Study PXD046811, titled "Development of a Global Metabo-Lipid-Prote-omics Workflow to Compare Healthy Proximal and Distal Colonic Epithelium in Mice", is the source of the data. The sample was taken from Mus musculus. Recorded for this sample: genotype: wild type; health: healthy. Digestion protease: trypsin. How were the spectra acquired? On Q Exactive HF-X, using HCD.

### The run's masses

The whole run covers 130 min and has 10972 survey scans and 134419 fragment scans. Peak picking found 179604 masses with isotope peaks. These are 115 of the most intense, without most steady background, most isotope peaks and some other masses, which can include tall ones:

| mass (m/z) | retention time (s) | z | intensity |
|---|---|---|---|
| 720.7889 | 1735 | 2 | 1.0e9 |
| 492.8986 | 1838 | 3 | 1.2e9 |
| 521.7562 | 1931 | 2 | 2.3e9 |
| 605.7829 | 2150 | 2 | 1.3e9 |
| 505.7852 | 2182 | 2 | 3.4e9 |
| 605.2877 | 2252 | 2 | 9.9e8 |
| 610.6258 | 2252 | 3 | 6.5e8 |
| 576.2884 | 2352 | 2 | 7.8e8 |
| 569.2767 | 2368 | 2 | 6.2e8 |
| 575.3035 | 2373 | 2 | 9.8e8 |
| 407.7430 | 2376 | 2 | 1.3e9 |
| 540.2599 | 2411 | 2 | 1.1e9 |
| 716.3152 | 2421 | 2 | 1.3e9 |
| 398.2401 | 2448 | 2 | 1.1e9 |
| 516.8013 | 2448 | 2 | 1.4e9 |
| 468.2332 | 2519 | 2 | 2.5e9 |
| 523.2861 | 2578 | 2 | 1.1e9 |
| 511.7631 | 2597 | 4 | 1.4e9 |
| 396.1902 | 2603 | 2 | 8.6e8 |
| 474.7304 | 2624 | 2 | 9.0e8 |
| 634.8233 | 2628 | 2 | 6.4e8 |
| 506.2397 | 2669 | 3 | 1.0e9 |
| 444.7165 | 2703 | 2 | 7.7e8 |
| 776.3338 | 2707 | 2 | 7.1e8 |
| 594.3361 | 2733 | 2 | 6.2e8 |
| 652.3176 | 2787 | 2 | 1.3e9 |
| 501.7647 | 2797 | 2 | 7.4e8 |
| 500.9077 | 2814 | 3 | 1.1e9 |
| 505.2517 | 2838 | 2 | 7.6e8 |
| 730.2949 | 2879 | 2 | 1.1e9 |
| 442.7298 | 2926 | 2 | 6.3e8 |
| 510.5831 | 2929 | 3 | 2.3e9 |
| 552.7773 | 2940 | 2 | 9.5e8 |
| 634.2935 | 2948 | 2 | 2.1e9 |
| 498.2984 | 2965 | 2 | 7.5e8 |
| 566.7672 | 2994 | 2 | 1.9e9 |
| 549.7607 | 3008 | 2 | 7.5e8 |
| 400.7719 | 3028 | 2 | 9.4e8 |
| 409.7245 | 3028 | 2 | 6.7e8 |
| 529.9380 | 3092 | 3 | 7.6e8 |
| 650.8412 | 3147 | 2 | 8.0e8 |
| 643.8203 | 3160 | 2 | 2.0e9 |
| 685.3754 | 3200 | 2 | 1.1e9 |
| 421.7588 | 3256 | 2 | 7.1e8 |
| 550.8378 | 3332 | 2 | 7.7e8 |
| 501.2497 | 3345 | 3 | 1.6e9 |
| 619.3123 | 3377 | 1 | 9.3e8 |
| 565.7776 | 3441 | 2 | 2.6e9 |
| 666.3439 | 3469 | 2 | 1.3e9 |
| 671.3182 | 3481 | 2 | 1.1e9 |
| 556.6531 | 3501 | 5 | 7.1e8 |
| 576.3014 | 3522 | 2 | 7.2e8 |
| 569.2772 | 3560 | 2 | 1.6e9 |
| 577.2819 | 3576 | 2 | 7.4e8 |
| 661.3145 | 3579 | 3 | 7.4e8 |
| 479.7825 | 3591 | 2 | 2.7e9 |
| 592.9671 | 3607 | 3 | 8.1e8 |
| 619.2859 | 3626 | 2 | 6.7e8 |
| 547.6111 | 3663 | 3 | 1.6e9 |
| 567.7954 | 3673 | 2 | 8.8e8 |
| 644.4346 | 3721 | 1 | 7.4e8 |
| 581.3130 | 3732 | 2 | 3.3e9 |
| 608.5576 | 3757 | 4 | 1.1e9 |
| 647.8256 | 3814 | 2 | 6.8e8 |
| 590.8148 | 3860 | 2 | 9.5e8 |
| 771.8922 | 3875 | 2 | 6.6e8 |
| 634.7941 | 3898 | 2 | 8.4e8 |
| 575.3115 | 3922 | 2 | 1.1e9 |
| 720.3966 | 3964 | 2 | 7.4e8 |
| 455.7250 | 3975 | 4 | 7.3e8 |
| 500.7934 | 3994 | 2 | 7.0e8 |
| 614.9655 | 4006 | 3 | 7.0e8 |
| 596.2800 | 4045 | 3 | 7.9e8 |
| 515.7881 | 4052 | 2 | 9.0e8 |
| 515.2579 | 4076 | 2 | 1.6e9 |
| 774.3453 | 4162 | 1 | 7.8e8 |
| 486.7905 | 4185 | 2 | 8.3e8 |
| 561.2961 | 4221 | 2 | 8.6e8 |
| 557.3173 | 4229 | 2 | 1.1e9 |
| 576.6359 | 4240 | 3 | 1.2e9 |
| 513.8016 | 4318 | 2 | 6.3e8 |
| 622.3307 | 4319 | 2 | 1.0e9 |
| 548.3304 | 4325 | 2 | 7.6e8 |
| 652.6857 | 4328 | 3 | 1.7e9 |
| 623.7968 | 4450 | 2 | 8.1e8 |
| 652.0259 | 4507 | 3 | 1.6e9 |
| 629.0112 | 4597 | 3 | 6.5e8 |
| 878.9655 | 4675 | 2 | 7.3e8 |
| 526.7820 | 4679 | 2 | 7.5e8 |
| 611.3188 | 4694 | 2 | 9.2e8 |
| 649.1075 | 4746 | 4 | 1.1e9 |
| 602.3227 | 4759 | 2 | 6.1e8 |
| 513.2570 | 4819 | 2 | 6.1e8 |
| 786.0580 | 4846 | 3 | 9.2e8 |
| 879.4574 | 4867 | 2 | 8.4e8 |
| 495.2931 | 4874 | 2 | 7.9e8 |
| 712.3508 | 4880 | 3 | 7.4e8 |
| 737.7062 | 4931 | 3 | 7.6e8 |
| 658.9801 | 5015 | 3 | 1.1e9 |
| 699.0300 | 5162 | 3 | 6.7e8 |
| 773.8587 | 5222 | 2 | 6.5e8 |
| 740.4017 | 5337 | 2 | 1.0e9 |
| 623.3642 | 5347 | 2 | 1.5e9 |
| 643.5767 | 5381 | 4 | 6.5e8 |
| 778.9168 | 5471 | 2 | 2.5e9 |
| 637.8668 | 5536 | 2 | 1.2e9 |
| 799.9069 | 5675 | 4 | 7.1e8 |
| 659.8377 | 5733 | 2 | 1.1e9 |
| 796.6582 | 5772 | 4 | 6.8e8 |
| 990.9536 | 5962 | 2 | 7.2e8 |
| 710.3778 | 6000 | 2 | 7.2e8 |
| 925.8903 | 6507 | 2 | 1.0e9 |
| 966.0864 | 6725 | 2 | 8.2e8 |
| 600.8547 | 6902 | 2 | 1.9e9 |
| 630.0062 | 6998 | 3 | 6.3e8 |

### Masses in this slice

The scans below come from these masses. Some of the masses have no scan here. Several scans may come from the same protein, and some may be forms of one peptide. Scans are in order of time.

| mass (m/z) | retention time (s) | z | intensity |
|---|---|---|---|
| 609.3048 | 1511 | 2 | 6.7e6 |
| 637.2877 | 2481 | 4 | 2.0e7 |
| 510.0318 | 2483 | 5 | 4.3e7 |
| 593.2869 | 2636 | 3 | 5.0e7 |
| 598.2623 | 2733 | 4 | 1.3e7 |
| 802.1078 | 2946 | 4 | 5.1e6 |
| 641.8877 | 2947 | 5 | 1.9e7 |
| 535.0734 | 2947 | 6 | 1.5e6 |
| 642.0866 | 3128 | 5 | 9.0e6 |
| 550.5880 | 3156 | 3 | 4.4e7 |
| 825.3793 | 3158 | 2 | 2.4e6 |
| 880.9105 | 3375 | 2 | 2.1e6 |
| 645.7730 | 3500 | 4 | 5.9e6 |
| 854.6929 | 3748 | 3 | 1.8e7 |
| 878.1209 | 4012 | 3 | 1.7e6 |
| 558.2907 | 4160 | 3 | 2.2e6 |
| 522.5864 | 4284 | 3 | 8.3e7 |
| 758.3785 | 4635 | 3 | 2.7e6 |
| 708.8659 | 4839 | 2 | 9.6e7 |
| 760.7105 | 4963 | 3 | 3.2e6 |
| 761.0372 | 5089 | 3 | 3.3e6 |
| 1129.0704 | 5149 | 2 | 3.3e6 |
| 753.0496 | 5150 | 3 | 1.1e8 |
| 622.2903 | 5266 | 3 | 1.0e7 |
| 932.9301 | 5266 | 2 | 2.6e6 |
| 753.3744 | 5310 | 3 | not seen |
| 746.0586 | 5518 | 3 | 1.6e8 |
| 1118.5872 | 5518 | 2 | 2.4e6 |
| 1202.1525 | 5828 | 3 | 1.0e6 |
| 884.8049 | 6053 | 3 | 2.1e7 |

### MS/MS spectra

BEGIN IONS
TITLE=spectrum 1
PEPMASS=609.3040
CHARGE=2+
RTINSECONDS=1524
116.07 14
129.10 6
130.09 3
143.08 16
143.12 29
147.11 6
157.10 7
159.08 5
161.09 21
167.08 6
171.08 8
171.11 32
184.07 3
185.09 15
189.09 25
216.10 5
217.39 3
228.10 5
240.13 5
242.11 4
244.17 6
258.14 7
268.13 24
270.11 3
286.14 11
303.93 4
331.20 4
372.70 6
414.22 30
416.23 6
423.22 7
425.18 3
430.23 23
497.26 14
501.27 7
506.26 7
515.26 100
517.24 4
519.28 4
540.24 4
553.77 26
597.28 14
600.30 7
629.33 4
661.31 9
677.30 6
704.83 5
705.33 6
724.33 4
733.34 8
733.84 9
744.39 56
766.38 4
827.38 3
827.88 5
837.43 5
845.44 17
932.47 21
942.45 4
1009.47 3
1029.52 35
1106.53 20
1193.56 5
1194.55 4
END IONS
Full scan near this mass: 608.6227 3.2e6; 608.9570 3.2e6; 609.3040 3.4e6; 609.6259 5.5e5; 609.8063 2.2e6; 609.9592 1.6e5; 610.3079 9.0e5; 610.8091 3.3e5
Candidates:
1) STPSTPQSTSPK | 0.99
From: Mucin-2 (Muc2, Q80Z19)
Annotated peaks: {"147.11": "y1", "244.17": "y2", "331.20": "y3", "519.28": "y5", "744.39": "y7", "372.70": "y7++", "845.44": "y8", "423.22": "y8++", "932.47": "y9", "1029.52": "y10", "515.26": "y10++", "189.09": "b2", "286.14": "b3", "129.10": "y1-H2O", "130.09": "y1-NH3", "629.33": "y6-H2O", "414.22": "y8-H2O++", "506.26": "y10-H2O++", "171.08": "b2-H2O", "268.13": "b3-H2O", "161.09": "a2", "258.14": "a3", "600.30": "prec-H2O++", "157.10": "internal PS-CO", "167.08": "internal PS-H2O", "185.09": "internal PS", "216.10": "internal QS"}

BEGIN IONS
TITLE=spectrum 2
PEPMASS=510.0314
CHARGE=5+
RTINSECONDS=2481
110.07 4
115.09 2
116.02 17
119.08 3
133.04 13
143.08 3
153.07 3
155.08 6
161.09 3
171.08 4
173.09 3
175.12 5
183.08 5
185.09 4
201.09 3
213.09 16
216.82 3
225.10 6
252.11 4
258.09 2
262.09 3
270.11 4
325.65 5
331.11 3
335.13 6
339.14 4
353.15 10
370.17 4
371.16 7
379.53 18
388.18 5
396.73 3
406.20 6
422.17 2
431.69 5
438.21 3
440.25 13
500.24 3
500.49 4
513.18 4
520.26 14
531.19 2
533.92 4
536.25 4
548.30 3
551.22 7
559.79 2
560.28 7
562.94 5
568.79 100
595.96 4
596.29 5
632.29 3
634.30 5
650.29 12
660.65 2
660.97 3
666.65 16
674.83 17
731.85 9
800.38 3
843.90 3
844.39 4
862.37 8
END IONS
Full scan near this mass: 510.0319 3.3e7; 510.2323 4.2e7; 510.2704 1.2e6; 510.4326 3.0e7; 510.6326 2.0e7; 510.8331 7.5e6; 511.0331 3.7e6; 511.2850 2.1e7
Candidates:
1) EASTC[+57.0215]PDVSHNPDPC[+57.0215]SLNPHRR | 0.99
From: Mucin-2 (Muc2, Q80Z19)
Annotated peaks: {"175.12": "y1", "396.73": "y6++", "440.25": "y7++", "520.26": "y8++", "568.79": "y9++", "379.53": "y9+++", "674.83": "y11++", "731.85": "y12++", "800.38": "y13++", "533.92": "y13+++", "843.90": "y14++", "562.94": "y14+++", "595.96": "y15+++", "634.30": "y16+++", "666.65": "y17+++", "201.09": "b2", "548.30": "y4-NH3", "559.79": "y9-H2O++", "560.28": "y9-NH3++", "183.08": "b2-H2O", "270.11": "b3-H2O", "371.16": "b4-H2O", "531.19": "b5-H2O", "173.09": "a2", "185.09": "internal PD-CO", "213.09": "internal PD", "225.10": "internal SH", "258.09": "internal C[+57.0215]P", "262.09": "internal TC[+57.0215]", "339.14": "internal SHN", "438.21": "internal VSHN", "536.25": "internal PDVSH", "650.29": "internal PDVSHN", "110.07": "immonium H", "133.04": "immonium C(cam)", "596.29": "y15+++ M+1"}

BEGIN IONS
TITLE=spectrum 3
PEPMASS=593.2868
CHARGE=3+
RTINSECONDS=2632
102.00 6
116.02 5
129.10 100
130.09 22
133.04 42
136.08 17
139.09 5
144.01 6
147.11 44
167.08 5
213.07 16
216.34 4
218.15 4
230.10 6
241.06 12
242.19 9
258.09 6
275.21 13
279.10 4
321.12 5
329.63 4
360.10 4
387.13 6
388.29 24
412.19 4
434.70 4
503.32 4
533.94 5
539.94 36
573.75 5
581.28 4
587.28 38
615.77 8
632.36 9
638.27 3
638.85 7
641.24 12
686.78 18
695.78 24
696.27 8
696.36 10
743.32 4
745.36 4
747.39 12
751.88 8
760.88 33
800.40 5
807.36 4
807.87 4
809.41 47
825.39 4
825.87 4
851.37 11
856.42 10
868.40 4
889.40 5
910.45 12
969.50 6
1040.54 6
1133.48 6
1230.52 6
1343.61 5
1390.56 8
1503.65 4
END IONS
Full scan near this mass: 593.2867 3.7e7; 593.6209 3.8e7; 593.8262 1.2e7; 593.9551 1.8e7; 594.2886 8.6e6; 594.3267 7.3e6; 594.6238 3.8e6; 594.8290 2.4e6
Candidates:
1) C[+57.0215]PEDRPIYDEDLKK | 0.99
From: Mucin-2 (Muc2, Q80Z19)
Annotated peaks: {"147.11": "y1", "275.21": "y2", "388.29": "y3", "503.32": "y4", "632.36": "y5", "747.39": "y6", "910.45": "y7", "638.85": "y10++", "696.36": "y11++", "760.88": "y12++", "809.41": "y13++", "539.94": "y13+++", "258.09": "b2", "387.13": "b3", "329.63": "b5++", "868.40": "b7", "573.75": "b9++", "638.27": "b10++", "1390.56": "b11", "695.78": "b11++", "1503.65": "b12", "129.10": "y1-H2O", "130.09": "y1-NH3", "751.88": "y12-H2O++", "800.40": "y13-H2O++", "641.24": "b5-NH3", "321.12": "b5-NH3++", "851.37": "b7-NH3", "686.78": "b11-H2O++", "743.32": "b12-H2O++", "133.04": "a1", "230.10": "a2", "587.28": "prec-H2O+++", "242.19": "internal LK", "279.10": "internal YD", "360.10": "internal DED", "136.08": "immonium Y"}

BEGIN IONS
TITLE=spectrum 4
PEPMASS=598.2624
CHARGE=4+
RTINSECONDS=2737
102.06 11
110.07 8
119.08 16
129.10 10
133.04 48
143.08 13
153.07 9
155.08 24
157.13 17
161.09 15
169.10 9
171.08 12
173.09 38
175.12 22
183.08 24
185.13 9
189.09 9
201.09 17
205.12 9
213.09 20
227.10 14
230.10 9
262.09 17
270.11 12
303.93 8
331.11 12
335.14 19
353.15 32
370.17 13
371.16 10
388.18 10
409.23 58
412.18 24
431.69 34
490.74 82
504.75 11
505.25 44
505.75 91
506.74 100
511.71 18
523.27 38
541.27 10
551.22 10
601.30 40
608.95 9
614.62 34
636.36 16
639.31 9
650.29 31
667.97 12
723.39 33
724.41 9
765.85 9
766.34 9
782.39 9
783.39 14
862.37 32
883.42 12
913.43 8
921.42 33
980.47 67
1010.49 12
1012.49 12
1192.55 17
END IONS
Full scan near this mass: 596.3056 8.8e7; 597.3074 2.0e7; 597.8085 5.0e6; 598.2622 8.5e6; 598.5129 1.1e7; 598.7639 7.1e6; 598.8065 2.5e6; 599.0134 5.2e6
Relative to scan 2, this peptide measures about 156.10 Da lighter. Shared peaks include scan 2's b2 and y1. Moved by the same mass, divided by the ion's charge: scan 2's y9++ to 490.74 (y8++ here), y14++ to 765.85 (y13++ here), y17+++ to 614.62 (y16+++ here).
Candidates:
1) EASTC[+57.0215]PDVSHNPDPC[+57.0215]SLNPHR | 0.99
From: Mucin-2 (Muc2, Q80Z19)
Annotated peaks: {"175.12": "y1", "409.23": "y3", "205.12": "y3++", "523.27": "y4", "636.36": "y5", "723.39": "y6", "883.42": "y7", "980.47": "y8", "490.74": "y8++", "1192.55": "y10", "765.85": "y13++", "921.42": "y16++", "614.62": "y16+++", "667.97": "y17+++", "201.09": "b2", "183.08": "b2-H2O", "270.11": "b3-H2O", "371.16": "b4-H2O", "102.06": "a1", "173.09": "a2", "650.29": "internal PDVSHN", "110.07": "immonium H", "133.04": "immonium C(cam)"}

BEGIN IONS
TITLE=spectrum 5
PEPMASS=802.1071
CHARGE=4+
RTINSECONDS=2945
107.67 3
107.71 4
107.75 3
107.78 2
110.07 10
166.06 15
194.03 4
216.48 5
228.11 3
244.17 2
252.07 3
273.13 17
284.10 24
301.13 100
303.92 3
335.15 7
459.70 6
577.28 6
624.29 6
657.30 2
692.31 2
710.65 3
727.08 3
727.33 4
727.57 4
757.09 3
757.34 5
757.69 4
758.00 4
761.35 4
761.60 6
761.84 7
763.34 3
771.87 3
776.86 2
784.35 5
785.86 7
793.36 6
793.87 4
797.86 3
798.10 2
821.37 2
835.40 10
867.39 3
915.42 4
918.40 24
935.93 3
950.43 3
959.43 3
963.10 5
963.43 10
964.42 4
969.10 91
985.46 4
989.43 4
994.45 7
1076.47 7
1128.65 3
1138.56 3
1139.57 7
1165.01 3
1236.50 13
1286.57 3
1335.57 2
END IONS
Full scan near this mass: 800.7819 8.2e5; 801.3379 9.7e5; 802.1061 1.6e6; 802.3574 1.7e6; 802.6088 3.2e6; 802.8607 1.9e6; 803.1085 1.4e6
Candidates:
1) YHPTKENGGDRETFTHVC[+57.0215]SAPEDIEC[+57.0215]R | 0.90
From: Mucin-2 (Muc2, Q80Z19)
Annotated peaks: {"335.15": "y2", "577.28": "y4", "692.31": "y5", "918.40": "y7", "459.70": "y7++", "989.43": "y8", "1076.47": "y9", "1236.50": "y10", "1335.57": "y11", "969.10": "y25+++", "727.08": "y25++++", "301.13": "b2", "867.39": "b15++", "935.93": "b16++", "624.29": "b16+++", "985.46": "b17++", "657.30": "b17+++", "710.65": "b18+++", "763.34": "b20+++", "273.13": "a2", "797.86": "prec-NH3++++", "110.07": "immonium H", "727.33": "y25++++ M+1", "798.10": "prec-NH3++++ M+1"}

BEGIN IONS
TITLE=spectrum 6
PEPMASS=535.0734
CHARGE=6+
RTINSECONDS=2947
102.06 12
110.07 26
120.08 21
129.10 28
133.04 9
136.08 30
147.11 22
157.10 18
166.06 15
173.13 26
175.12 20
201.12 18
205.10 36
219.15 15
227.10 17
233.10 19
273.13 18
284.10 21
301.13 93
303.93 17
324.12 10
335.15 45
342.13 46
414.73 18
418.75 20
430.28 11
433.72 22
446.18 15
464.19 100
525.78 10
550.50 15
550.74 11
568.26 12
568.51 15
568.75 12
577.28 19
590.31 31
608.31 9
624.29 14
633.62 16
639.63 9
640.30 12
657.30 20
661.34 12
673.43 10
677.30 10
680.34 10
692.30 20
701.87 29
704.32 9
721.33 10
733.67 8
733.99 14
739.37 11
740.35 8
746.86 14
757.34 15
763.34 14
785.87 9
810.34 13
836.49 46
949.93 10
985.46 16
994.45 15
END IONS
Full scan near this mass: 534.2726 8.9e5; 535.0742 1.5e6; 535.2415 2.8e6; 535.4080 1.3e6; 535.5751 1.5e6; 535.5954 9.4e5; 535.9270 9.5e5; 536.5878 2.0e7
The same neutral mass as scan 5, in a different charge state and at about the same time. Recurring here: that scan's b2, b16+++, b17++, b17+++, b20+++, y2, y4 and y5.
Candidates:
1) YHPTKENGGDRETFTHVC[+57.0215]SAPEDIEC[+57.0215]R | 0.90
From: Mucin-2 (Muc2, Q80Z19)
Annotated peaks: {"175.12": "y1", "335.15": "y2", "464.19": "y3", "577.28": "y4", "692.30": "y5", "301.13": "b2", "624.29": "b16+++", "985.46": "b17++", "657.30": "b17+++", "763.34": "b20+++", "446.18": "y3-H2O", "273.13": "a2", "324.12": "internal PED-H2O", "342.13": "internal PED", "102.06": "immonium E", "110.07": "immonium H", "120.08": "immonium F", "133.04": "immonium C(cam)", "136.08": "immonium Y"}

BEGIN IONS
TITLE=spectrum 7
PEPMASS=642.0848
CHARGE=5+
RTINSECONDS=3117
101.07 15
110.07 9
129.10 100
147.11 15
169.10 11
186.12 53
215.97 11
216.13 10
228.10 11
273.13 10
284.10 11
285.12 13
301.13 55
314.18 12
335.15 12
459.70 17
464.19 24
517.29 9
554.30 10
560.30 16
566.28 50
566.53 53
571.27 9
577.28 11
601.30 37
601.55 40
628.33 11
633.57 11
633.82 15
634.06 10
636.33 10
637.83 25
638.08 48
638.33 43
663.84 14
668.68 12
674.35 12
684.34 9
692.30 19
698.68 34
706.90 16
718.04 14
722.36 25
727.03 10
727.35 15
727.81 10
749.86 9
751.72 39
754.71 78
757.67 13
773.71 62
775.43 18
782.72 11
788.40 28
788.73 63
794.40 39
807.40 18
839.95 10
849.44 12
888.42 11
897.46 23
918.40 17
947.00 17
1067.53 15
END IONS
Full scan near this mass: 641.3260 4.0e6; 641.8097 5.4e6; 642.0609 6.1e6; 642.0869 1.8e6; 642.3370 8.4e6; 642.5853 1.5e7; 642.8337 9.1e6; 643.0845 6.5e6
Candidates:
1) YHPTKEN[+0.9840]GGDRETFTHVC[+57.0215]SAPEDIEC[+57.0215]R | 0.45
2) something else | 0.55
From: Mucin-2 (Muc2, Q80Z19), if the peptide is right
Annotated peaks: {"335.15": "y2", "464.19": "y3", "577.28": "y4", "692.30": "y5", "918.40": "y7", "459.70": "y7++", "301.13": "b2", "727.81": "y12-H2O++", "273.13": "a2", "110.07": "immonium H"}

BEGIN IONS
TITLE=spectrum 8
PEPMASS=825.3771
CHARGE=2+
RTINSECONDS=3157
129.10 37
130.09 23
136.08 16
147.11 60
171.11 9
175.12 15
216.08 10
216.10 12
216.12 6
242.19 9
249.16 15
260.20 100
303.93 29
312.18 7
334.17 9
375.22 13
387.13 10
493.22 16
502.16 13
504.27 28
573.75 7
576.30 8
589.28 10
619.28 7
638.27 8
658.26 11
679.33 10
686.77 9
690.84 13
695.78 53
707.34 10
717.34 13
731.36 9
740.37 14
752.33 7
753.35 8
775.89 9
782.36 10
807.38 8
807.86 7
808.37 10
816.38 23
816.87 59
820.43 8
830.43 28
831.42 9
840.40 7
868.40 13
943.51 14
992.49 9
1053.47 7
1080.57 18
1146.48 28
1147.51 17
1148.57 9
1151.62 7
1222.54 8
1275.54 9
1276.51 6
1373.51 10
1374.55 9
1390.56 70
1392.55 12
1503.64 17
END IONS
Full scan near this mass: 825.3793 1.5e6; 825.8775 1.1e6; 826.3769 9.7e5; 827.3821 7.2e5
Relative to scan 3, this peptide measures about 128.10 Da lighter. Recurring here: that scan's b3, b7, b9++, b10++, b11, b11++, b12 and y1. Moved by the same mass: scan 3's y3 to 260.20 (y2 here), y4 to 375.22 (y3 here), y5 to 504.27 (y4 here), y7 to 782.36 (y6 here).
Candidates:
1) C[+57.0215]PEDRPIYDEDLK | 0.99
From: Mucin-2 (Muc2, Q80Z19)
Annotated peaks: {"147.11": "y1", "260.20": "y2", "375.22": "y3", "504.27": "y4", "782.36": "y6", "992.49": "y8", "387.13": "b3", "502.16": "b4", "658.26": "b5", "868.40": "b7", "1146.48": "b9", "573.75": "b9++", "1275.54": "b10", "638.27": "b10++", "1390.56": "b11", "695.78": "b11++", "1503.64": "b12", "752.33": "b12++", "129.10": "y1-H2O", "130.09": "y1-NH3", "242.19": "y2-H2O", "1373.51": "b11-NH3", "686.77": "b11-H2O++", "840.40": "a7", "816.38": "prec-H2O++", "816.87": "prec-NH3++", "136.08": "immonium Y"}

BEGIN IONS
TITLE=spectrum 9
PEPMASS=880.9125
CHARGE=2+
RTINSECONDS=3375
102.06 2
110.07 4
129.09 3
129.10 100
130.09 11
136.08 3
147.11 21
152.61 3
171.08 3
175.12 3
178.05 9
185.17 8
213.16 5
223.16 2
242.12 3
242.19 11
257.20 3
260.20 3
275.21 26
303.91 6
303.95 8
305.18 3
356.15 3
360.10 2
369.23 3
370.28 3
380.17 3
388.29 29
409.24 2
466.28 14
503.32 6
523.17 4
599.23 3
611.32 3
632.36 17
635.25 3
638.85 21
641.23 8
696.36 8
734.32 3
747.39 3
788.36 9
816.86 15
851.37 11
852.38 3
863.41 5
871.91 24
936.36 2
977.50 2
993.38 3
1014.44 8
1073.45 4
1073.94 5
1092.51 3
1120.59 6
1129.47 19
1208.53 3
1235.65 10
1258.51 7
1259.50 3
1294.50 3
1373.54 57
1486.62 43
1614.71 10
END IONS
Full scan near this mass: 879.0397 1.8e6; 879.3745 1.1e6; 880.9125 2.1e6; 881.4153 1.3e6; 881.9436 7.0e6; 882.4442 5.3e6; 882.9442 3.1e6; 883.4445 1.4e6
Relative to scan 3, this peptide measures about 17.03 Da lighter. Shared peaks include scan 3's y1, y2, y3, y4, y5, y6, y10++ and y11++. Moved by the same mass: scan 3's b7 to 851.37, b11 to 1373.54, b12 to 1486.62.
Candidates:
1) C[+39.9949]PEDRPIYDEDLKK | 0.70
2) something else | 0.30
From: Mucin-2 (Muc2, Q80Z19), if the peptide is right
Annotated peaks: {"147.11": "y1", "275.21": "y2", "388.29": "y3", "503.32": "y4", "632.36": "y5", "747.39": "y6", "1120.59": "y9", "638.85": "y10++", "696.36": "y11++", "641.23": "b5", "851.37": "b7", "1014.44": "b8", "1129.47": "b9", "1258.51": "b10", "1373.54": "b11", "1486.62": "b12", "1614.71": "b13", "129.10": "y1-H2O", "130.09": "y1-NH3", "257.20": "y2-H2O", "370.28": "y3-H2O", "871.91": "prec-H2O++", "242.19": "internal LK", "360.10": "internal DED", "523.17": "internal YDED", "102.06": "immonium E", "136.08": "immonium Y"}

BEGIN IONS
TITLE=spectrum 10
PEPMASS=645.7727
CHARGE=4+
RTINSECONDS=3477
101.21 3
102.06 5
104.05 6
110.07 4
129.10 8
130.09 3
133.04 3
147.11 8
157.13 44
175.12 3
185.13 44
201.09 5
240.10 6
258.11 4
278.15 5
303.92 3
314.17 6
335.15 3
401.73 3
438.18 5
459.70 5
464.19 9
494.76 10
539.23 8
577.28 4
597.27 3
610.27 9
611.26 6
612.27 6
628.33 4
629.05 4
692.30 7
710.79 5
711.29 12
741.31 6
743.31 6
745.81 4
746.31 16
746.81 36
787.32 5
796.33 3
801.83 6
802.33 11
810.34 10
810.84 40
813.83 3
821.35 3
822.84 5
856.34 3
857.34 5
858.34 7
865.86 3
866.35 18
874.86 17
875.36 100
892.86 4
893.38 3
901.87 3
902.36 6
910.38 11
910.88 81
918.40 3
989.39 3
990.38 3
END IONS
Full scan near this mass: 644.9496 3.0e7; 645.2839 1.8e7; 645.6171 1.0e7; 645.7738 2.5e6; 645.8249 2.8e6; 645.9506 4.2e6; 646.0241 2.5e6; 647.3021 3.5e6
Against scan 6, the neutral mass is about 625.34 Da lighter. The peaks in common include that scan's y1, y2, y3, y4 and y5.
Candidates:
1) EN[+0.9840]GGDRETFTHVC[+57.0215]SAPEDIEC[+57.0215]R | 0.80
2) something else | 0.20
From: Mucin-2 (Muc2, Q80Z19), if the peptide is right
Annotated peaks: {"175.12": "y1", "335.15": "y2", "464.19": "y3", "577.28": "y4", "692.30": "y5", "821.35": "y6", "918.40": "y7", "459.70": "y7++", "796.33": "b14++", "989.39": "b9-H2O", "990.38": "b9-NH3", "787.32": "b14-H2O++", "822.84": "b15-H2O++", "102.06": "a1", "110.07": "immonium H", "133.04": "immonium C(cam)"}

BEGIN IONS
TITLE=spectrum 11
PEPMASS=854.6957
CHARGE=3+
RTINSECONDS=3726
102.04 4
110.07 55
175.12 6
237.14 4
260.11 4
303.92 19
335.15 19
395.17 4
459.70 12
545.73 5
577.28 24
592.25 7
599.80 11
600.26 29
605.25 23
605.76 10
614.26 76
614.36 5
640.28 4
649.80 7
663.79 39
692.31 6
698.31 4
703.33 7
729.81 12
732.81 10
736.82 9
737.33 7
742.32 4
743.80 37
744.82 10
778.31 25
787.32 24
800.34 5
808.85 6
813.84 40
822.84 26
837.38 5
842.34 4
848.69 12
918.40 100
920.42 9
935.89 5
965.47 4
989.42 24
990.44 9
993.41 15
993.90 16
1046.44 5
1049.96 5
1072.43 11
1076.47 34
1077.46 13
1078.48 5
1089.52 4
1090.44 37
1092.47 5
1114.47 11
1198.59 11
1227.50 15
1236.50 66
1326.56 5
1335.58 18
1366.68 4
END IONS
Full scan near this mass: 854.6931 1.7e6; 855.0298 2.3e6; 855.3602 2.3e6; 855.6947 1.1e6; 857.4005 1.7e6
Compared with scan 6, this peptide measures about 643.33 Da lighter. Shared peaks include scan 6's y1, y2, y4 and y5. Shifted by that mass, divided by the ion's charge: that scan's b17++ to 663.79 (b12++ here).
Candidates:
1) EN[-17.0265]GGDRETFTHVC[+57.0215]SAPEDIEC[+57.0215]R | 0.65
2) something else | 0.35
From: Mucin-2 (Muc2, Q80Z19), if the peptide is right
Annotated peaks: {"175.12": "y1", "335.15": "y2", "577.28": "y4", "692.31": "y5", "918.40": "y7", "459.70": "y7++", "989.42": "y8", "1076.47": "y9", "1236.50": "y10", "1335.58": "y11", "736.82": "y12++", "842.34": "b8", "1090.44": "b10", "545.73": "b10++", "1227.50": "b11", "614.26": "b11++", "1326.56": "b12", "663.79": "b12++", "743.80": "b13++", "787.32": "b14++", "822.84": "b15++", "935.89": "b17++", "993.41": "b18++", "1049.96": "b19++", "1114.47": "b20++", "1072.43": "b10-H2O", "605.25": "b11-H2O++", "778.31": "b14-H2O++", "813.84": "b15-H2O++", "848.69": "prec-H2O+++", "237.14": "internal HV", "260.11": "internal VC[+57.0215]", "110.07": "immonium H"}

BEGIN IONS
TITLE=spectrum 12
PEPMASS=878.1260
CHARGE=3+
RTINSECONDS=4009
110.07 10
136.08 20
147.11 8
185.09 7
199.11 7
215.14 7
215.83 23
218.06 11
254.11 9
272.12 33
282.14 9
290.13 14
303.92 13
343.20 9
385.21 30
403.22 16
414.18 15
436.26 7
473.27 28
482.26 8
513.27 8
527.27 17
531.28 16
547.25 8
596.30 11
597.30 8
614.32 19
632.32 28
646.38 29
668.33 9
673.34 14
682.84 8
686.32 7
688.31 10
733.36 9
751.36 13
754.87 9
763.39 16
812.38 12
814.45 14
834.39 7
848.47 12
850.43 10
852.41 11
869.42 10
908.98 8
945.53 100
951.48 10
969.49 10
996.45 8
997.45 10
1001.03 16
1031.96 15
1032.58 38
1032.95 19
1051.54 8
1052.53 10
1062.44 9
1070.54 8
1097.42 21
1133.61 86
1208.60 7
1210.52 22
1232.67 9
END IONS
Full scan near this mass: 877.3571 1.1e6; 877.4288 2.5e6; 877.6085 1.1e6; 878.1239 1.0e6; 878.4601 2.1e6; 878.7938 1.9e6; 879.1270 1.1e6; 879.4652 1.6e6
Candidates:
1) STTIQTPSPSPTTTVTSPTTPTTTVK | 0.90
From: Mucin-2 (Muc2, Q80Z19)
Annotated peaks: {"147.11": "y1", "646.38": "y6", "848.47": "y8", "945.53": "y9", "473.27": "y9++", "1133.61": "y11", "1232.67": "y12", "908.98": "y18++", "1001.03": "y20++", "1051.54": "y21++", "290.13": "b3", "403.22": "b4", "531.28": "b5", "632.32": "b6", "272.12": "b3-H2O", "385.21": "b4-H2O", "513.27": "b5-H2O", "614.32": "b6-H2O", "185.09": "internal PS", "199.11": "internal TP", "215.14": "internal TI", "282.14": "internal PSP", "343.20": "internal TIQ"}

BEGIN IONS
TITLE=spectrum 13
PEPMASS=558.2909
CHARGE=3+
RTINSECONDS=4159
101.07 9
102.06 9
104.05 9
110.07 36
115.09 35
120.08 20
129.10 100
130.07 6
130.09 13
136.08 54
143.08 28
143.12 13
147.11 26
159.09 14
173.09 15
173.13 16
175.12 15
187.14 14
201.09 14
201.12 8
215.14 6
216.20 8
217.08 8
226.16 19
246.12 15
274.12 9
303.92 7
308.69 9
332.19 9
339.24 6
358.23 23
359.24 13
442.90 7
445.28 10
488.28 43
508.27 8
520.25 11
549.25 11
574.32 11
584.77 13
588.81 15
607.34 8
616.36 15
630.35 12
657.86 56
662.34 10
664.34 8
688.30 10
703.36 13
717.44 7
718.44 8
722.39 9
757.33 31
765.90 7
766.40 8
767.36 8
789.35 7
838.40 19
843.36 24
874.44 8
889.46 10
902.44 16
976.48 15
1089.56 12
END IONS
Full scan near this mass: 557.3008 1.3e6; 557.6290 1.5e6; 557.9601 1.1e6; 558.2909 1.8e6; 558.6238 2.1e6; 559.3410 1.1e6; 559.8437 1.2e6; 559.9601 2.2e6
Candidates:
1) AATDPKLSWEELGQK | 0.99
From: Mucin-2 (Muc2, Q80Z19)
Annotated peaks: {"147.11": "y1", "332.19": "y3", "445.28": "y4", "574.32": "y5", "703.36": "y6", "976.48": "y8", "1089.56": "y9", "657.86": "y11++", "765.90": "y13++", "143.08": "b2", "129.10": "y1-H2O", "130.09": "y1-NH3", "766.40": "b8-H2O", "662.34": "b12-H2O++", "115.09": "a2", "339.24": "internal PKL", "101.07": "immonium Q", "102.06": "immonium E", "159.09": "immonium W"}

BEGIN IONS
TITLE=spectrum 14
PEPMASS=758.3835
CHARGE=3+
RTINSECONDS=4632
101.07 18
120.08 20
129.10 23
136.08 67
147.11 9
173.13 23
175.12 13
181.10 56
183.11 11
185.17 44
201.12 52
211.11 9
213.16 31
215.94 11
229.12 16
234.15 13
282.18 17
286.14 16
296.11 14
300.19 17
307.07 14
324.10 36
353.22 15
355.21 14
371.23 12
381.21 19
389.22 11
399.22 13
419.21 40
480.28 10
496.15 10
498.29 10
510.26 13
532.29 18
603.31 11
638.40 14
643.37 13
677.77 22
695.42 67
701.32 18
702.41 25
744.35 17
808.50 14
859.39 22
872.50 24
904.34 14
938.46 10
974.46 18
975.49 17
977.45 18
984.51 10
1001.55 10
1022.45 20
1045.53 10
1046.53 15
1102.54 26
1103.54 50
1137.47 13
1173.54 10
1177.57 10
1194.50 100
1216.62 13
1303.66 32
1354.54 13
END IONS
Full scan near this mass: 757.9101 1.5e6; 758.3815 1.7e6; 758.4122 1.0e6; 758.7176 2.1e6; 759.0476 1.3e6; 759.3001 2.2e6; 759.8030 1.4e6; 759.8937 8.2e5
Candidates:
1) EVGLVC[+57.0215]KNEDQEIGGIIPM[+15.9949]R | 0.99
From: Mucin-2 (Muc2, Q80Z19)
Annotated peaks: {"175.12": "y1", "419.21": "y3", "532.29": "y4", "702.41": "y6", "872.50": "y8", "1001.55": "y9", "229.12": "b2", "286.14": "b3", "399.22": "b4", "498.29": "b5", "701.32": "b12++", "355.21": "y3-CH4SO", "638.40": "y6-CH4SO", "695.42": "y7-CH4SO", "808.50": "y8-CH4SO", "211.11": "b2-H2O", "381.21": "b4-H2O", "480.28": "b5-H2O", "201.12": "a2", "101.07": "immonium Q"}
Likely interfering peptide: YC[+57.0215]GDYDSFFESK/2 at m/z 759.30, with y1 147.11, y2 234.15, b2 324.10, b4 496.15, y4 510.26, y7 859.39, y8 1022.45, y9 1137.47, y10 1194.50, y11 1354.54

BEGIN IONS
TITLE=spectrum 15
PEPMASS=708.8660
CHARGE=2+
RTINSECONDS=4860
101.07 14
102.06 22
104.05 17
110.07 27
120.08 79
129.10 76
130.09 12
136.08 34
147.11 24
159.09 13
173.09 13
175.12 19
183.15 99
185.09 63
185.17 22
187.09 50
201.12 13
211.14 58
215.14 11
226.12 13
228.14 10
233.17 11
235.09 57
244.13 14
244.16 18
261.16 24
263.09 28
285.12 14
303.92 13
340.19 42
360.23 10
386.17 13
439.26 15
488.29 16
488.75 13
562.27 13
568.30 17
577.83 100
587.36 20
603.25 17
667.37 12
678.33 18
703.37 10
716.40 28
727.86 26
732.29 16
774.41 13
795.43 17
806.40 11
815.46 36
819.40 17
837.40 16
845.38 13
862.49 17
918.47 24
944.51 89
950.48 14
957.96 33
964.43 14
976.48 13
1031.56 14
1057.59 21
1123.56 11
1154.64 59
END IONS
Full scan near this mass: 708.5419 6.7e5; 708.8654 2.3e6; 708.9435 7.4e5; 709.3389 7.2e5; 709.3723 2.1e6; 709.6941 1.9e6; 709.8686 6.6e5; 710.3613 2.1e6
Candidates:
1) MMPIEVEVQVNK | 0.99
From: Mucin-2 (Muc2, Q80Z19)
Annotated peaks: {"147.11": "y1", "261.16": "y2", "360.23": "y3", "488.29": "y4", "587.36": "y5", "716.40": "y6", "815.46": "y7", "944.51": "y8", "1057.59": "y9", "1154.64": "y10", "577.83": "y10++", "263.09": "b2", "129.10": "y1-H2O", "130.09": "y1-NH3", "244.13": "y2-NH3", "235.09": "a2", "340.19": "internal PIE", "439.26": "internal PIEV", "568.30": "internal PIEVE", "667.37": "internal PIEVEV", "101.07": "immonium Q", "102.06": "immonium E", "104.05": "immonium M"}

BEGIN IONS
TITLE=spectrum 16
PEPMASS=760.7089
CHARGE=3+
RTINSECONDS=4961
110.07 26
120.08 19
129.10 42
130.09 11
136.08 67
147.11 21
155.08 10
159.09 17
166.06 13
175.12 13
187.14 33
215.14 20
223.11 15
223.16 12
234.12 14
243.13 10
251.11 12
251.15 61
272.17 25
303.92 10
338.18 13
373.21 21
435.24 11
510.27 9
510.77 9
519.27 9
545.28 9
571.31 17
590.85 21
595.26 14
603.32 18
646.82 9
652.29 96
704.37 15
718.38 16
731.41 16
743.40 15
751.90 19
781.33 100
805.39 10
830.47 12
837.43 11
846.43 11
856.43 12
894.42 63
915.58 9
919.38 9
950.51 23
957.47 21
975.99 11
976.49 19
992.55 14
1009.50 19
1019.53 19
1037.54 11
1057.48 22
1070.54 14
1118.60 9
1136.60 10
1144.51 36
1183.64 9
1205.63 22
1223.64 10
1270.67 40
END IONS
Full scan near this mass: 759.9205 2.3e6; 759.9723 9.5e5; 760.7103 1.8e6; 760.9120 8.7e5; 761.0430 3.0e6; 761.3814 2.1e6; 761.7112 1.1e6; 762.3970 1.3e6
Candidates:
1) TLNGIHSNISVSYLEGC[+57.0215]YPR | 0.99
From: Mucin-2 (Muc2, Q80Z19)
Annotated peaks: {"175.12": "y1", "272.17": "y2", "435.24": "y3", "595.26": "y4", "652.29": "y5", "781.33": "y6", "894.42": "y7", "1057.48": "y8", "1144.51": "y9", "215.14": "b2", "837.43": "b8", "950.51": "b9", "1037.54": "b10", "519.27": "b10++", "1136.60": "b11", "1223.64": "b12", "1019.53": "b10-H2O", "510.27": "b10-H2O++", "1118.60": "b11-H2O", "1205.63": "b12-H2O", "603.32": "b12-H2O++", "187.14": "a2", "223.11": "internal SY-CO", "243.13": "internal LE", "251.11": "internal SY", "110.07": "immonium H", "136.08": "immonium Y"}
Likely interfering peptide: LHSLLGDYYQAIK/2 at m/z 760.91, with y1 147.11, b2 251.15, b3 338.18, y8 957.47, y10 1183.64, y11 1270.67

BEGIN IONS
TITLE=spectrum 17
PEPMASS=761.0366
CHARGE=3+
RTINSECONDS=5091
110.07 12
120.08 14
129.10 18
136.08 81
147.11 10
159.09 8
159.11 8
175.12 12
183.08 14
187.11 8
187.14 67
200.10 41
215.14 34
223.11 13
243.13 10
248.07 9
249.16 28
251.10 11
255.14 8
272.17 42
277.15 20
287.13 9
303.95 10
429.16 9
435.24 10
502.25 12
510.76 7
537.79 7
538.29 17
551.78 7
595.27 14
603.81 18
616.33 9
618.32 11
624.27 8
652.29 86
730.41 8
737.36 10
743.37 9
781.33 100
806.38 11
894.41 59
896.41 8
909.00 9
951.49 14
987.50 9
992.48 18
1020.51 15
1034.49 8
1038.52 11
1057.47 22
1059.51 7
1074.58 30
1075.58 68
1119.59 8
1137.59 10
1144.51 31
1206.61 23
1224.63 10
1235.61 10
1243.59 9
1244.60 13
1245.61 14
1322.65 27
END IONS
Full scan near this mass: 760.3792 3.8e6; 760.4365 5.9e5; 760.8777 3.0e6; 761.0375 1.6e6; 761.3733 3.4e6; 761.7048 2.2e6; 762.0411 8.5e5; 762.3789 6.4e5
Relative to scan 16, this peptide measures about 0.98 Da heavier. Shared peaks include scan 16's y2, y3, y4, y5, y6, y7, y8 and y9. Moved by the same mass: scan 16's b9 to 951.49, b10 to 1038.52, b11 to 1137.59, b12 to 1224.63.
Candidates:
1) TLN[+0.9840]GIHSNISVSYLEGC[+57.0215]YPR | 0.80
2) TLNGIHSN[+0.9840]ISVSYLEGC[+57.0215]YPR | 0.15
These differ only in where the modification sits.
From: Mucin-2 (Muc2, Q80Z19)
Annotated peaks, taking the likeliest candidate: {"175.12": "y1", "272.17": "y2", "435.24": "y3", "595.27": "y4", "652.29": "y5", "781.33": "y6", "894.41": "y7", "1057.47": "y8", "1144.51": "y9", "1243.59": "y10", "215.14": "b2", "951.49": "b9", "1038.52": "b10", "1137.59": "b11", "1224.63": "b12", "255.14": "y2-NH3", "1020.51": "b10-H2O", "510.76": "b10-H2O++", "1119.59": "b11-H2O", "1206.61": "b12-H2O", "603.81": "b12-H2O++", "187.14": "a2", "159.11": "internal SV-CO", "187.11": "internal SV", "223.11": "internal SY-CO", "243.13": "internal LE", "249.16": "internal YL-CO", "251.10": "internal SY", "277.15": "internal YL", "110.07": "immonium H", "136.08": "immonium Y", "1244.60": "y10 M+1", "1245.61": "y10 M+2"}

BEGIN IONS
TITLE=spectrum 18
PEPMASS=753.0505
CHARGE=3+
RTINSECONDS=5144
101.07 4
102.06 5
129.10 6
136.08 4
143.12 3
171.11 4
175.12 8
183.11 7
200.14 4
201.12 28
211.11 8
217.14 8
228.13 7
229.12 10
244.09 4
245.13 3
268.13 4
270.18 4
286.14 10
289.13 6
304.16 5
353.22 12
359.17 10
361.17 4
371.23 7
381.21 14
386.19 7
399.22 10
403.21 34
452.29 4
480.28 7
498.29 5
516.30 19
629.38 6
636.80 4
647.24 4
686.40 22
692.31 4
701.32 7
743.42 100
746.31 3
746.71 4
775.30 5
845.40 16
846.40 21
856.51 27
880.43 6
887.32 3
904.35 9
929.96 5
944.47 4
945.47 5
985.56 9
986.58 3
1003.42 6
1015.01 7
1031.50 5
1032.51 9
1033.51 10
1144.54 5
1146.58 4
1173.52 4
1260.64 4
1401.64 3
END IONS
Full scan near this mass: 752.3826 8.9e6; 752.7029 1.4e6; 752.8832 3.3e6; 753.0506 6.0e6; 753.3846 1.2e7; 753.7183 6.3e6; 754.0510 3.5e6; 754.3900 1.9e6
Against scan 14, the neutral mass is about 16.00 Da lighter. The peaks in common include that scan's b2, b3, b4, b5, b12++ and y1. Shifted by that mass: that scan's y3 to 403.21, y4 to 516.30, y6 to 686.40, y8 to 856.51, y9 to 985.56.
Candidates:
1) EVGLVC[+57.0215]KNEDQEIGGIIPMR | 0.99
From: Mucin-2 (Muc2, Q80Z19)
Annotated peaks: {"175.12": "y1", "403.21": "y3", "516.30": "y4", "629.38": "y5", "686.40": "y6", "743.42": "y7", "856.51": "y8", "985.56": "y9", "880.43": "y15++", "929.96": "y16++", "1015.01": "y18++", "229.12": "b2", "286.14": "b3", "399.22": "b4", "498.29": "b5", "1144.54": "b10", "636.80": "b11++", "1401.64": "b12", "701.32": "b12++", "289.13": "y2-NH3", "386.19": "y3-NH3", "211.11": "b2-H2O", "268.13": "b3-H2O", "381.21": "b4-H2O", "480.28": "b5-H2O", "692.31": "b12-H2O++", "1033.51": "b19-NH3++", "102.06": "a1", "201.12": "a2", "371.23": "a4", "143.12": "internal GL-CO", "171.11": "internal GL", "228.13": "internal IGG", "244.09": "internal NE", "270.18": "internal VGL", "101.07": "immonium Q"}
Likely interfering peptide: MINLSVPDTIDER/2 at m/z 751.88, with b2 245.13, y2 304.16, b3 359.17, y7 845.40, y8 944.47, y9 1031.50

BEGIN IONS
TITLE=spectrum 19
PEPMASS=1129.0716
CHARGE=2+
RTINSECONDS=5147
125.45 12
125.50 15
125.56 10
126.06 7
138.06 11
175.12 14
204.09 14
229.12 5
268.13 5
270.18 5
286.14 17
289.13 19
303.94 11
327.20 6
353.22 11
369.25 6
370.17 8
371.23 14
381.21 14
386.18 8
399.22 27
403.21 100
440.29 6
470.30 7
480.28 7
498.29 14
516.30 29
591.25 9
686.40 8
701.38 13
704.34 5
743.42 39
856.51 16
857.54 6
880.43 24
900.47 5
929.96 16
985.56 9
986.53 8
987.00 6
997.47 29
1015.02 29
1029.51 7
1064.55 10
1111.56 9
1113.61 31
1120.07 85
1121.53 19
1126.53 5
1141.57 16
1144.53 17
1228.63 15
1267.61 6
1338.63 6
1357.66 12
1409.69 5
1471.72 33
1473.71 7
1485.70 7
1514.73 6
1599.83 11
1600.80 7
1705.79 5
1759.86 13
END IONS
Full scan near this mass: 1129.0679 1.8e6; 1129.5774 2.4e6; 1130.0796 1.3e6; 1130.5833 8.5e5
The same neutral mass as scan 18, at another charge and at about the same time. Recurring here: that scan's y4, y6, y7, y8, y9, y15++, y16++ and y18++.
Candidates:
1) EVGLVC[+57.0215]KNEDQEIGGIIPMR | 0.99
From: Mucin-2 (Muc2, Q80Z19)
Annotated peaks: {"175.12": "y1", "403.21": "y3", "516.30": "y4", "686.40": "y6", "743.42": "y7", "856.51": "y8", "985.56": "y9", "1113.61": "y10", "1228.63": "y11", "1471.72": "y13", "1599.83": "y14", "1759.86": "y15", "880.43": "y15++", "929.96": "y16++", "1015.02": "y18++", "1064.55": "y19++", "229.12": "b2", "286.14": "b3", "399.22": "b4", "498.29": "b5", "900.47": "b8", "1029.51": "b9", "1144.53": "b10", "1514.73": "b13", "289.13": "y2-NH3", "386.18": "y3-NH3", "268.13": "b3-H2O", "381.21": "b4-H2O", "480.28": "b5-H2O", "1126.53": "b10-H2O", "371.23": "a4", "470.30": "a5", "1120.07": "prec-H2O++", "270.18": "internal VGL", "369.25": "internal VGLV"}

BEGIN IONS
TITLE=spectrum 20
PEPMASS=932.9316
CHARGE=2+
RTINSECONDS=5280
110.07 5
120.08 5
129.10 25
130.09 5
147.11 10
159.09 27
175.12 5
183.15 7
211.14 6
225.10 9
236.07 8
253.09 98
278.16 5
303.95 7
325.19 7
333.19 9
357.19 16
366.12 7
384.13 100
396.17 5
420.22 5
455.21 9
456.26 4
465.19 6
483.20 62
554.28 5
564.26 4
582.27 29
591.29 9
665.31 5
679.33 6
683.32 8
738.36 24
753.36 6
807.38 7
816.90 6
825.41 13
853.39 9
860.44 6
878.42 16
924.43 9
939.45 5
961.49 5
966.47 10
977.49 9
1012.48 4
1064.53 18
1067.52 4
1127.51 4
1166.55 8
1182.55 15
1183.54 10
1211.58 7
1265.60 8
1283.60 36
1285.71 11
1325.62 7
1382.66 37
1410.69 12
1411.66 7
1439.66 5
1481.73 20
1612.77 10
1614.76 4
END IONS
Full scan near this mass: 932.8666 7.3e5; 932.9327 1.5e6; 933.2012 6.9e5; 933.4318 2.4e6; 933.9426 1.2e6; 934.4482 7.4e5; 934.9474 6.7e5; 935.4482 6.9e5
Candidates:
1) DHMVVTSELDFGNSWK | 0.99
From: Mucin-2 (Muc2, Q80Z19)
Annotated peaks: {"147.11": "y1", "333.19": "y2", "420.22": "y3", "591.29": "y5", "738.36": "y6", "853.39": "y7", "966.47": "y8", "1182.55": "y10", "1283.60": "y11", "1382.66": "y12", "1481.73": "y13", "1612.77": "y14", "253.09": "b2", "384.13": "b3", "483.20": "b4", "582.27": "b5", "683.32": "b6", "1012.48": "b9", "1127.51": "b10", "564.26": "b10++", "129.10": "y1-H2O", "130.09": "y1-NH3", "366.12": "b3-H2O", "465.19": "b4-H2O", "665.31": "b6-H2O", "225.10": "a2", "455.21": "a4", "554.28": "a5", "110.07": "immonium H", "120.08": "immonium F", "159.09": "immonium W"}

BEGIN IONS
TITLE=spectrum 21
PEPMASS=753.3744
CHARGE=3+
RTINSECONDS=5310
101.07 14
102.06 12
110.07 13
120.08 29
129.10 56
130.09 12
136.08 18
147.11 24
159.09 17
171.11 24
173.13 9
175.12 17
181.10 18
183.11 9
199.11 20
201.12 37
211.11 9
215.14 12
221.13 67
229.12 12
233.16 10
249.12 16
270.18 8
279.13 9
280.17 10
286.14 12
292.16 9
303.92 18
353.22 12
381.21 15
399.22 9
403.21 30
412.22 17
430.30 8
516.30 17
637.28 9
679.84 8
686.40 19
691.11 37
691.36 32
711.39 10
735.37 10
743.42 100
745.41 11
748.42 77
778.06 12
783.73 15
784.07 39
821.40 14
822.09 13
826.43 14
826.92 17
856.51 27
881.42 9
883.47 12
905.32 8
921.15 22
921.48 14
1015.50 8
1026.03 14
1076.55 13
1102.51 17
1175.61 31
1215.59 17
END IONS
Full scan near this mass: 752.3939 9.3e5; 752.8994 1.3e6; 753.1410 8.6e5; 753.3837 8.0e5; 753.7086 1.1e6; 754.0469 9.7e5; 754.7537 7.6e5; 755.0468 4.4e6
Against scan 18, the neutral mass is about 0.97 Da heavier. Shared peaks include that scan's b3, b4, y1, y3, y4, y6, y7 and y8. Moved by the same mass, divided by the ion's charge: scan 18's b11++ to 637.28, y18++ to 1015.50.
Candidates:
1) EVGLVC[+57.0215]KN[+0.9840]EDQEIGGIIPMR | 0.80
2) EVGLVC[+57.0215]KNEDQ[+0.9840]EIGGIIPMR | 0.20
These differ only in where the modification sits.
From: Mucin-2 (Muc2, Q80Z19)
Annotated peaks, taking the likeliest candidate: {"175.12": "y1", "403.21": "y3", "516.30": "y4", "686.40": "y6", "743.42": "y7", "856.51": "y8", "1015.50": "y18++", "229.12": "b2", "286.14": "b3", "399.22": "b4", "637.28": "b11++", "211.11": "b2-H2O", "381.21": "b4-H2O", "102.06": "a1", "201.12": "a2", "270.18": "internal VGL", "101.07": "immonium Q"}

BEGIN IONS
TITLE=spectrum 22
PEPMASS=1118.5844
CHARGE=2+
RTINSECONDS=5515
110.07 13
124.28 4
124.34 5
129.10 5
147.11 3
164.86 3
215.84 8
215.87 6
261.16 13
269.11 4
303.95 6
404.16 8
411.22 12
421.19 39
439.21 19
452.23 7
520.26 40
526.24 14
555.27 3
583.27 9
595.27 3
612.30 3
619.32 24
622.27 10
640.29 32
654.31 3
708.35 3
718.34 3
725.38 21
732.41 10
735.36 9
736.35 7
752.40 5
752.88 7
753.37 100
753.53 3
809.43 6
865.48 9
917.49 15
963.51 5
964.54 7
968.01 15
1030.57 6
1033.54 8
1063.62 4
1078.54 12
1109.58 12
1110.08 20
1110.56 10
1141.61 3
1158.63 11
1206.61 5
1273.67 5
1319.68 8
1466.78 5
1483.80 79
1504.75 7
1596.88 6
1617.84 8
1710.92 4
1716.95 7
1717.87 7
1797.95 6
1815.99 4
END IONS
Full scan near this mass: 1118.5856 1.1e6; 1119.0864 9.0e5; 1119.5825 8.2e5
Candidates:
1) AVMHSNIPLDQLGQIVVC[+57.0215]NK | 0.99
From: Mucin-2 (Muc2, Q80Z19)
Annotated peaks: {"147.11": "y1", "261.16": "y2", "421.19": "y3", "520.26": "y4", "619.32": "y5", "732.41": "y6", "917.49": "y8", "1030.57": "y9", "1158.63": "y10", "1273.67": "y11", "1483.80": "y13", "1596.88": "y14", "1710.92": "y15", "1797.95": "y16", "968.01": "y17++", "1033.54": "y18++", "439.21": "b4", "526.24": "b5", "640.29": "b6", "753.37": "b7", "963.51": "b9", "1078.54": "b10", "1206.61": "b11", "1319.68": "b12", "1504.75": "b14", "752.88": "b14++", "1617.84": "b15", "809.43": "b15++", "1815.99": "b17", "129.10": "y1-H2O", "404.16": "y3-NH3", "1141.61": "y10-NH3", "1466.78": "y13-NH3", "622.27": "b6-H2O", "735.36": "b7-H2O", "736.35": "b7-NH3", "411.22": "a4", "612.30": "a6", "725.38": "a7", "1109.58": "prec-H2O++", "1110.08": "prec-NH3++", "269.11": "internal MH", "452.23": "internal HSNI", "110.07": "immonium H"}

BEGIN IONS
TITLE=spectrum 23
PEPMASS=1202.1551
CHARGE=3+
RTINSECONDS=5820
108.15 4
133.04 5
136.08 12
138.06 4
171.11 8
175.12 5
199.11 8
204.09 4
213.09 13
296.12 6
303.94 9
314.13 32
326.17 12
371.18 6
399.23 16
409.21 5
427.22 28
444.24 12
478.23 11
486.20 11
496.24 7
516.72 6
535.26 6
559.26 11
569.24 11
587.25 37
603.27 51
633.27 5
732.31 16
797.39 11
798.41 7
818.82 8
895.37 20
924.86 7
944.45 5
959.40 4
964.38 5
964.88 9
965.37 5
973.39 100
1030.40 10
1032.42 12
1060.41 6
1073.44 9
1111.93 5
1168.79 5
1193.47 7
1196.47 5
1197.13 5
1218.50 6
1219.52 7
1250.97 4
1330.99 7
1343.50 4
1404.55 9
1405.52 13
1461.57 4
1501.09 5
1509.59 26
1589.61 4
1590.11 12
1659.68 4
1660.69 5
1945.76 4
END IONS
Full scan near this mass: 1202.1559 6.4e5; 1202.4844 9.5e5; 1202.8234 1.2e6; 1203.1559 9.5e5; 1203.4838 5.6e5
Candidates:
1) TPDLC[+57.0215]PIFC[+57.0215]DYYNPPDEC[+57.0215]EWHYEPC[+57.0215]GNR | 0.99
From: Mucin-2 (Muc2, Q80Z19)
Annotated peaks: {"175.12": "y1", "603.27": "y5", "732.31": "y6", "895.37": "y7", "1032.42": "y8", "516.72": "y8++", "1218.50": "y9", "818.82": "y12++", "924.86": "y14++", "1945.76": "y15", "973.39": "y15++", "1030.40": "y16++", "1111.93": "y17++", "1193.47": "y18++", "1250.97": "y19++", "1330.99": "y20++", "1509.59": "y23++", "1589.61": "y24++", "199.11": "b2", "314.13": "b3", "427.22": "b4", "587.25": "b5", "797.39": "b7", "944.45": "b8", "1219.52": "b10", "1659.68": "b13", "964.38": "y15-H2O++", "964.88": "y15-NH3++", "1501.09": "y23-NH3++", "296.12": "b3-H2O", "409.21": "b4-H2O", "569.24": "b5-H2O", "171.11": "a2", "399.23": "a4", "559.26": "a5", "1196.47": "prec-NH3+++", "213.09": "internal PD", "326.17": "internal PDL", "371.18": "internal LC[+57.0215]P", "486.20": "internal PDLC[+57.0215]", "633.27": "internal PIFC[+57.0215]D", "133.04": "immonium C(cam)", "136.08": "immonium Y", "1590.11": "y24++ M+1", "1660.69": "b13 M+1"}

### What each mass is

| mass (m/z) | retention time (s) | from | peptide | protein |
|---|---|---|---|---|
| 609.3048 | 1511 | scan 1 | STPSTPQSTSPK | Muc2 |
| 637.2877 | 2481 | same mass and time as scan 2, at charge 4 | EASTC[+57.0215]PDVSHNPDPC[+57.0215]SLNPHRR | Muc2 |
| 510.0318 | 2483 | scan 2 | EASTC[+57.0215]PDVSHNPDPC[+57.0215]SLNPHRR | Muc2 |
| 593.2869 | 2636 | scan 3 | C[+57.0215]PEDRPIYDEDLKK | Muc2 |
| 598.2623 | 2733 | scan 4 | EASTC[+57.0215]PDVSHNPDPC[+57.0215]SLNPHR | Muc2 |
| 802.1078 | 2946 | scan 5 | YHPTKENGGDRETFTHVC[+57.0215]SAPEDIEC[+57.0215]R | Muc2 |
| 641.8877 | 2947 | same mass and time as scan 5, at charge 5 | YHPTKENGGDRETFTHVC[+57.0215]SAPEDIEC[+57.0215]R | Muc2 |
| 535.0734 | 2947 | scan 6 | YHPTKENGGDRETFTHVC[+57.0215]SAPEDIEC[+57.0215]R | Muc2 |
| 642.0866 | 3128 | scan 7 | YHPTKEN[+0.9840]GGDRETFTHVC[+57.0215]SAPEDIEC[+57.0215]R (only a guess) | Muc2, if the peptide is right |
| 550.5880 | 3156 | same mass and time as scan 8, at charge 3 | C[+57.0215]PEDRPIYDEDLK | Muc2 |
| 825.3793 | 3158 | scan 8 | C[+57.0215]PEDRPIYDEDLK | Muc2 |
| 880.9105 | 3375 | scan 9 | C[+39.9949]PEDRPIYDEDLKK (uncertain) | Muc2, if the peptide is right |
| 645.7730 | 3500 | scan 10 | EN[+0.9840]GGDRETFTHVC[+57.0215]SAPEDIEC[+57.0215]R (uncertain) | Muc2, if the peptide is right |
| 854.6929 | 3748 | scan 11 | EN[-17.0265]GGDRETFTHVC[+57.0215]SAPEDIEC[+57.0215]R (uncertain) | Muc2, if the peptide is right |
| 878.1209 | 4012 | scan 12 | STTIQTPSPSPTTTVTSPTTPTTTVK | Muc2 |
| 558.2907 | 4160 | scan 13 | AATDPKLSWEELGQK | Muc2 |
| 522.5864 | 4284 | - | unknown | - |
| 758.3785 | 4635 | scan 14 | EVGLVC[+57.0215]KNEDQEIGGIIPM[+15.9949]R | Muc2 |
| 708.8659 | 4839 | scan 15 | MMPIEVEVQVNK | Muc2 |
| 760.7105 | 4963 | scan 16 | TLNGIHSNISVSYLEGC[+57.0215]YPR | Muc2 |
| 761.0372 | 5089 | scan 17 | TLN[+0.9840]GIHSNISVSYLEGC[+57.0215]YPR (site uncertain) | Muc2 |
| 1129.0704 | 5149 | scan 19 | EVGLVC[+57.0215]KNEDQEIGGIIPMR | Muc2 |
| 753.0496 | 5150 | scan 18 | EVGLVC[+57.0215]KNEDQEIGGIIPMR | Muc2 |
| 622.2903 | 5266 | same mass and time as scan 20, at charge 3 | DHMVVTSELDFGNSWK | Muc2 |
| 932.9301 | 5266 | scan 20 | DHMVVTSELDFGNSWK | Muc2 |
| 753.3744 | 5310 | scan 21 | EVGLVC[+57.0215]KN[+0.9840]EDQEIGGIIPMR (site uncertain) | Muc2 |
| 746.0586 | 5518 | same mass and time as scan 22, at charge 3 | AVMHSNIPLDQLGQIVVC[+57.0215]NK | Muc2 |
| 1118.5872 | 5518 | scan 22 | AVMHSNIPLDQLGQIVVC[+57.0215]NK | Muc2 |
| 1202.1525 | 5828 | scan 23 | TPDLC[+57.0215]PIFC[+57.0215]DYYNPPDEC[+57.0215]EWHYEPC[+57.0215]GNR | Muc2 |
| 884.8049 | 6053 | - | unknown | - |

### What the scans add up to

- Scans 1, 2, 3, 4, 5, 6, 8, 12, 13, 14, 15, 16, 17, 18, 19, 20, 21, 22 and 23: 14 peptides of Mucin-2 (Muc2, Q80Z19). These scans cover residues 1005-1042, 1111-1138, 1145-1178, 1307-1348, 2915-2954, 3525-3550, 3788-3799 and 3956-3967 of its 4576 residues. Scans 7, 9, 10 and 11 may belong here too.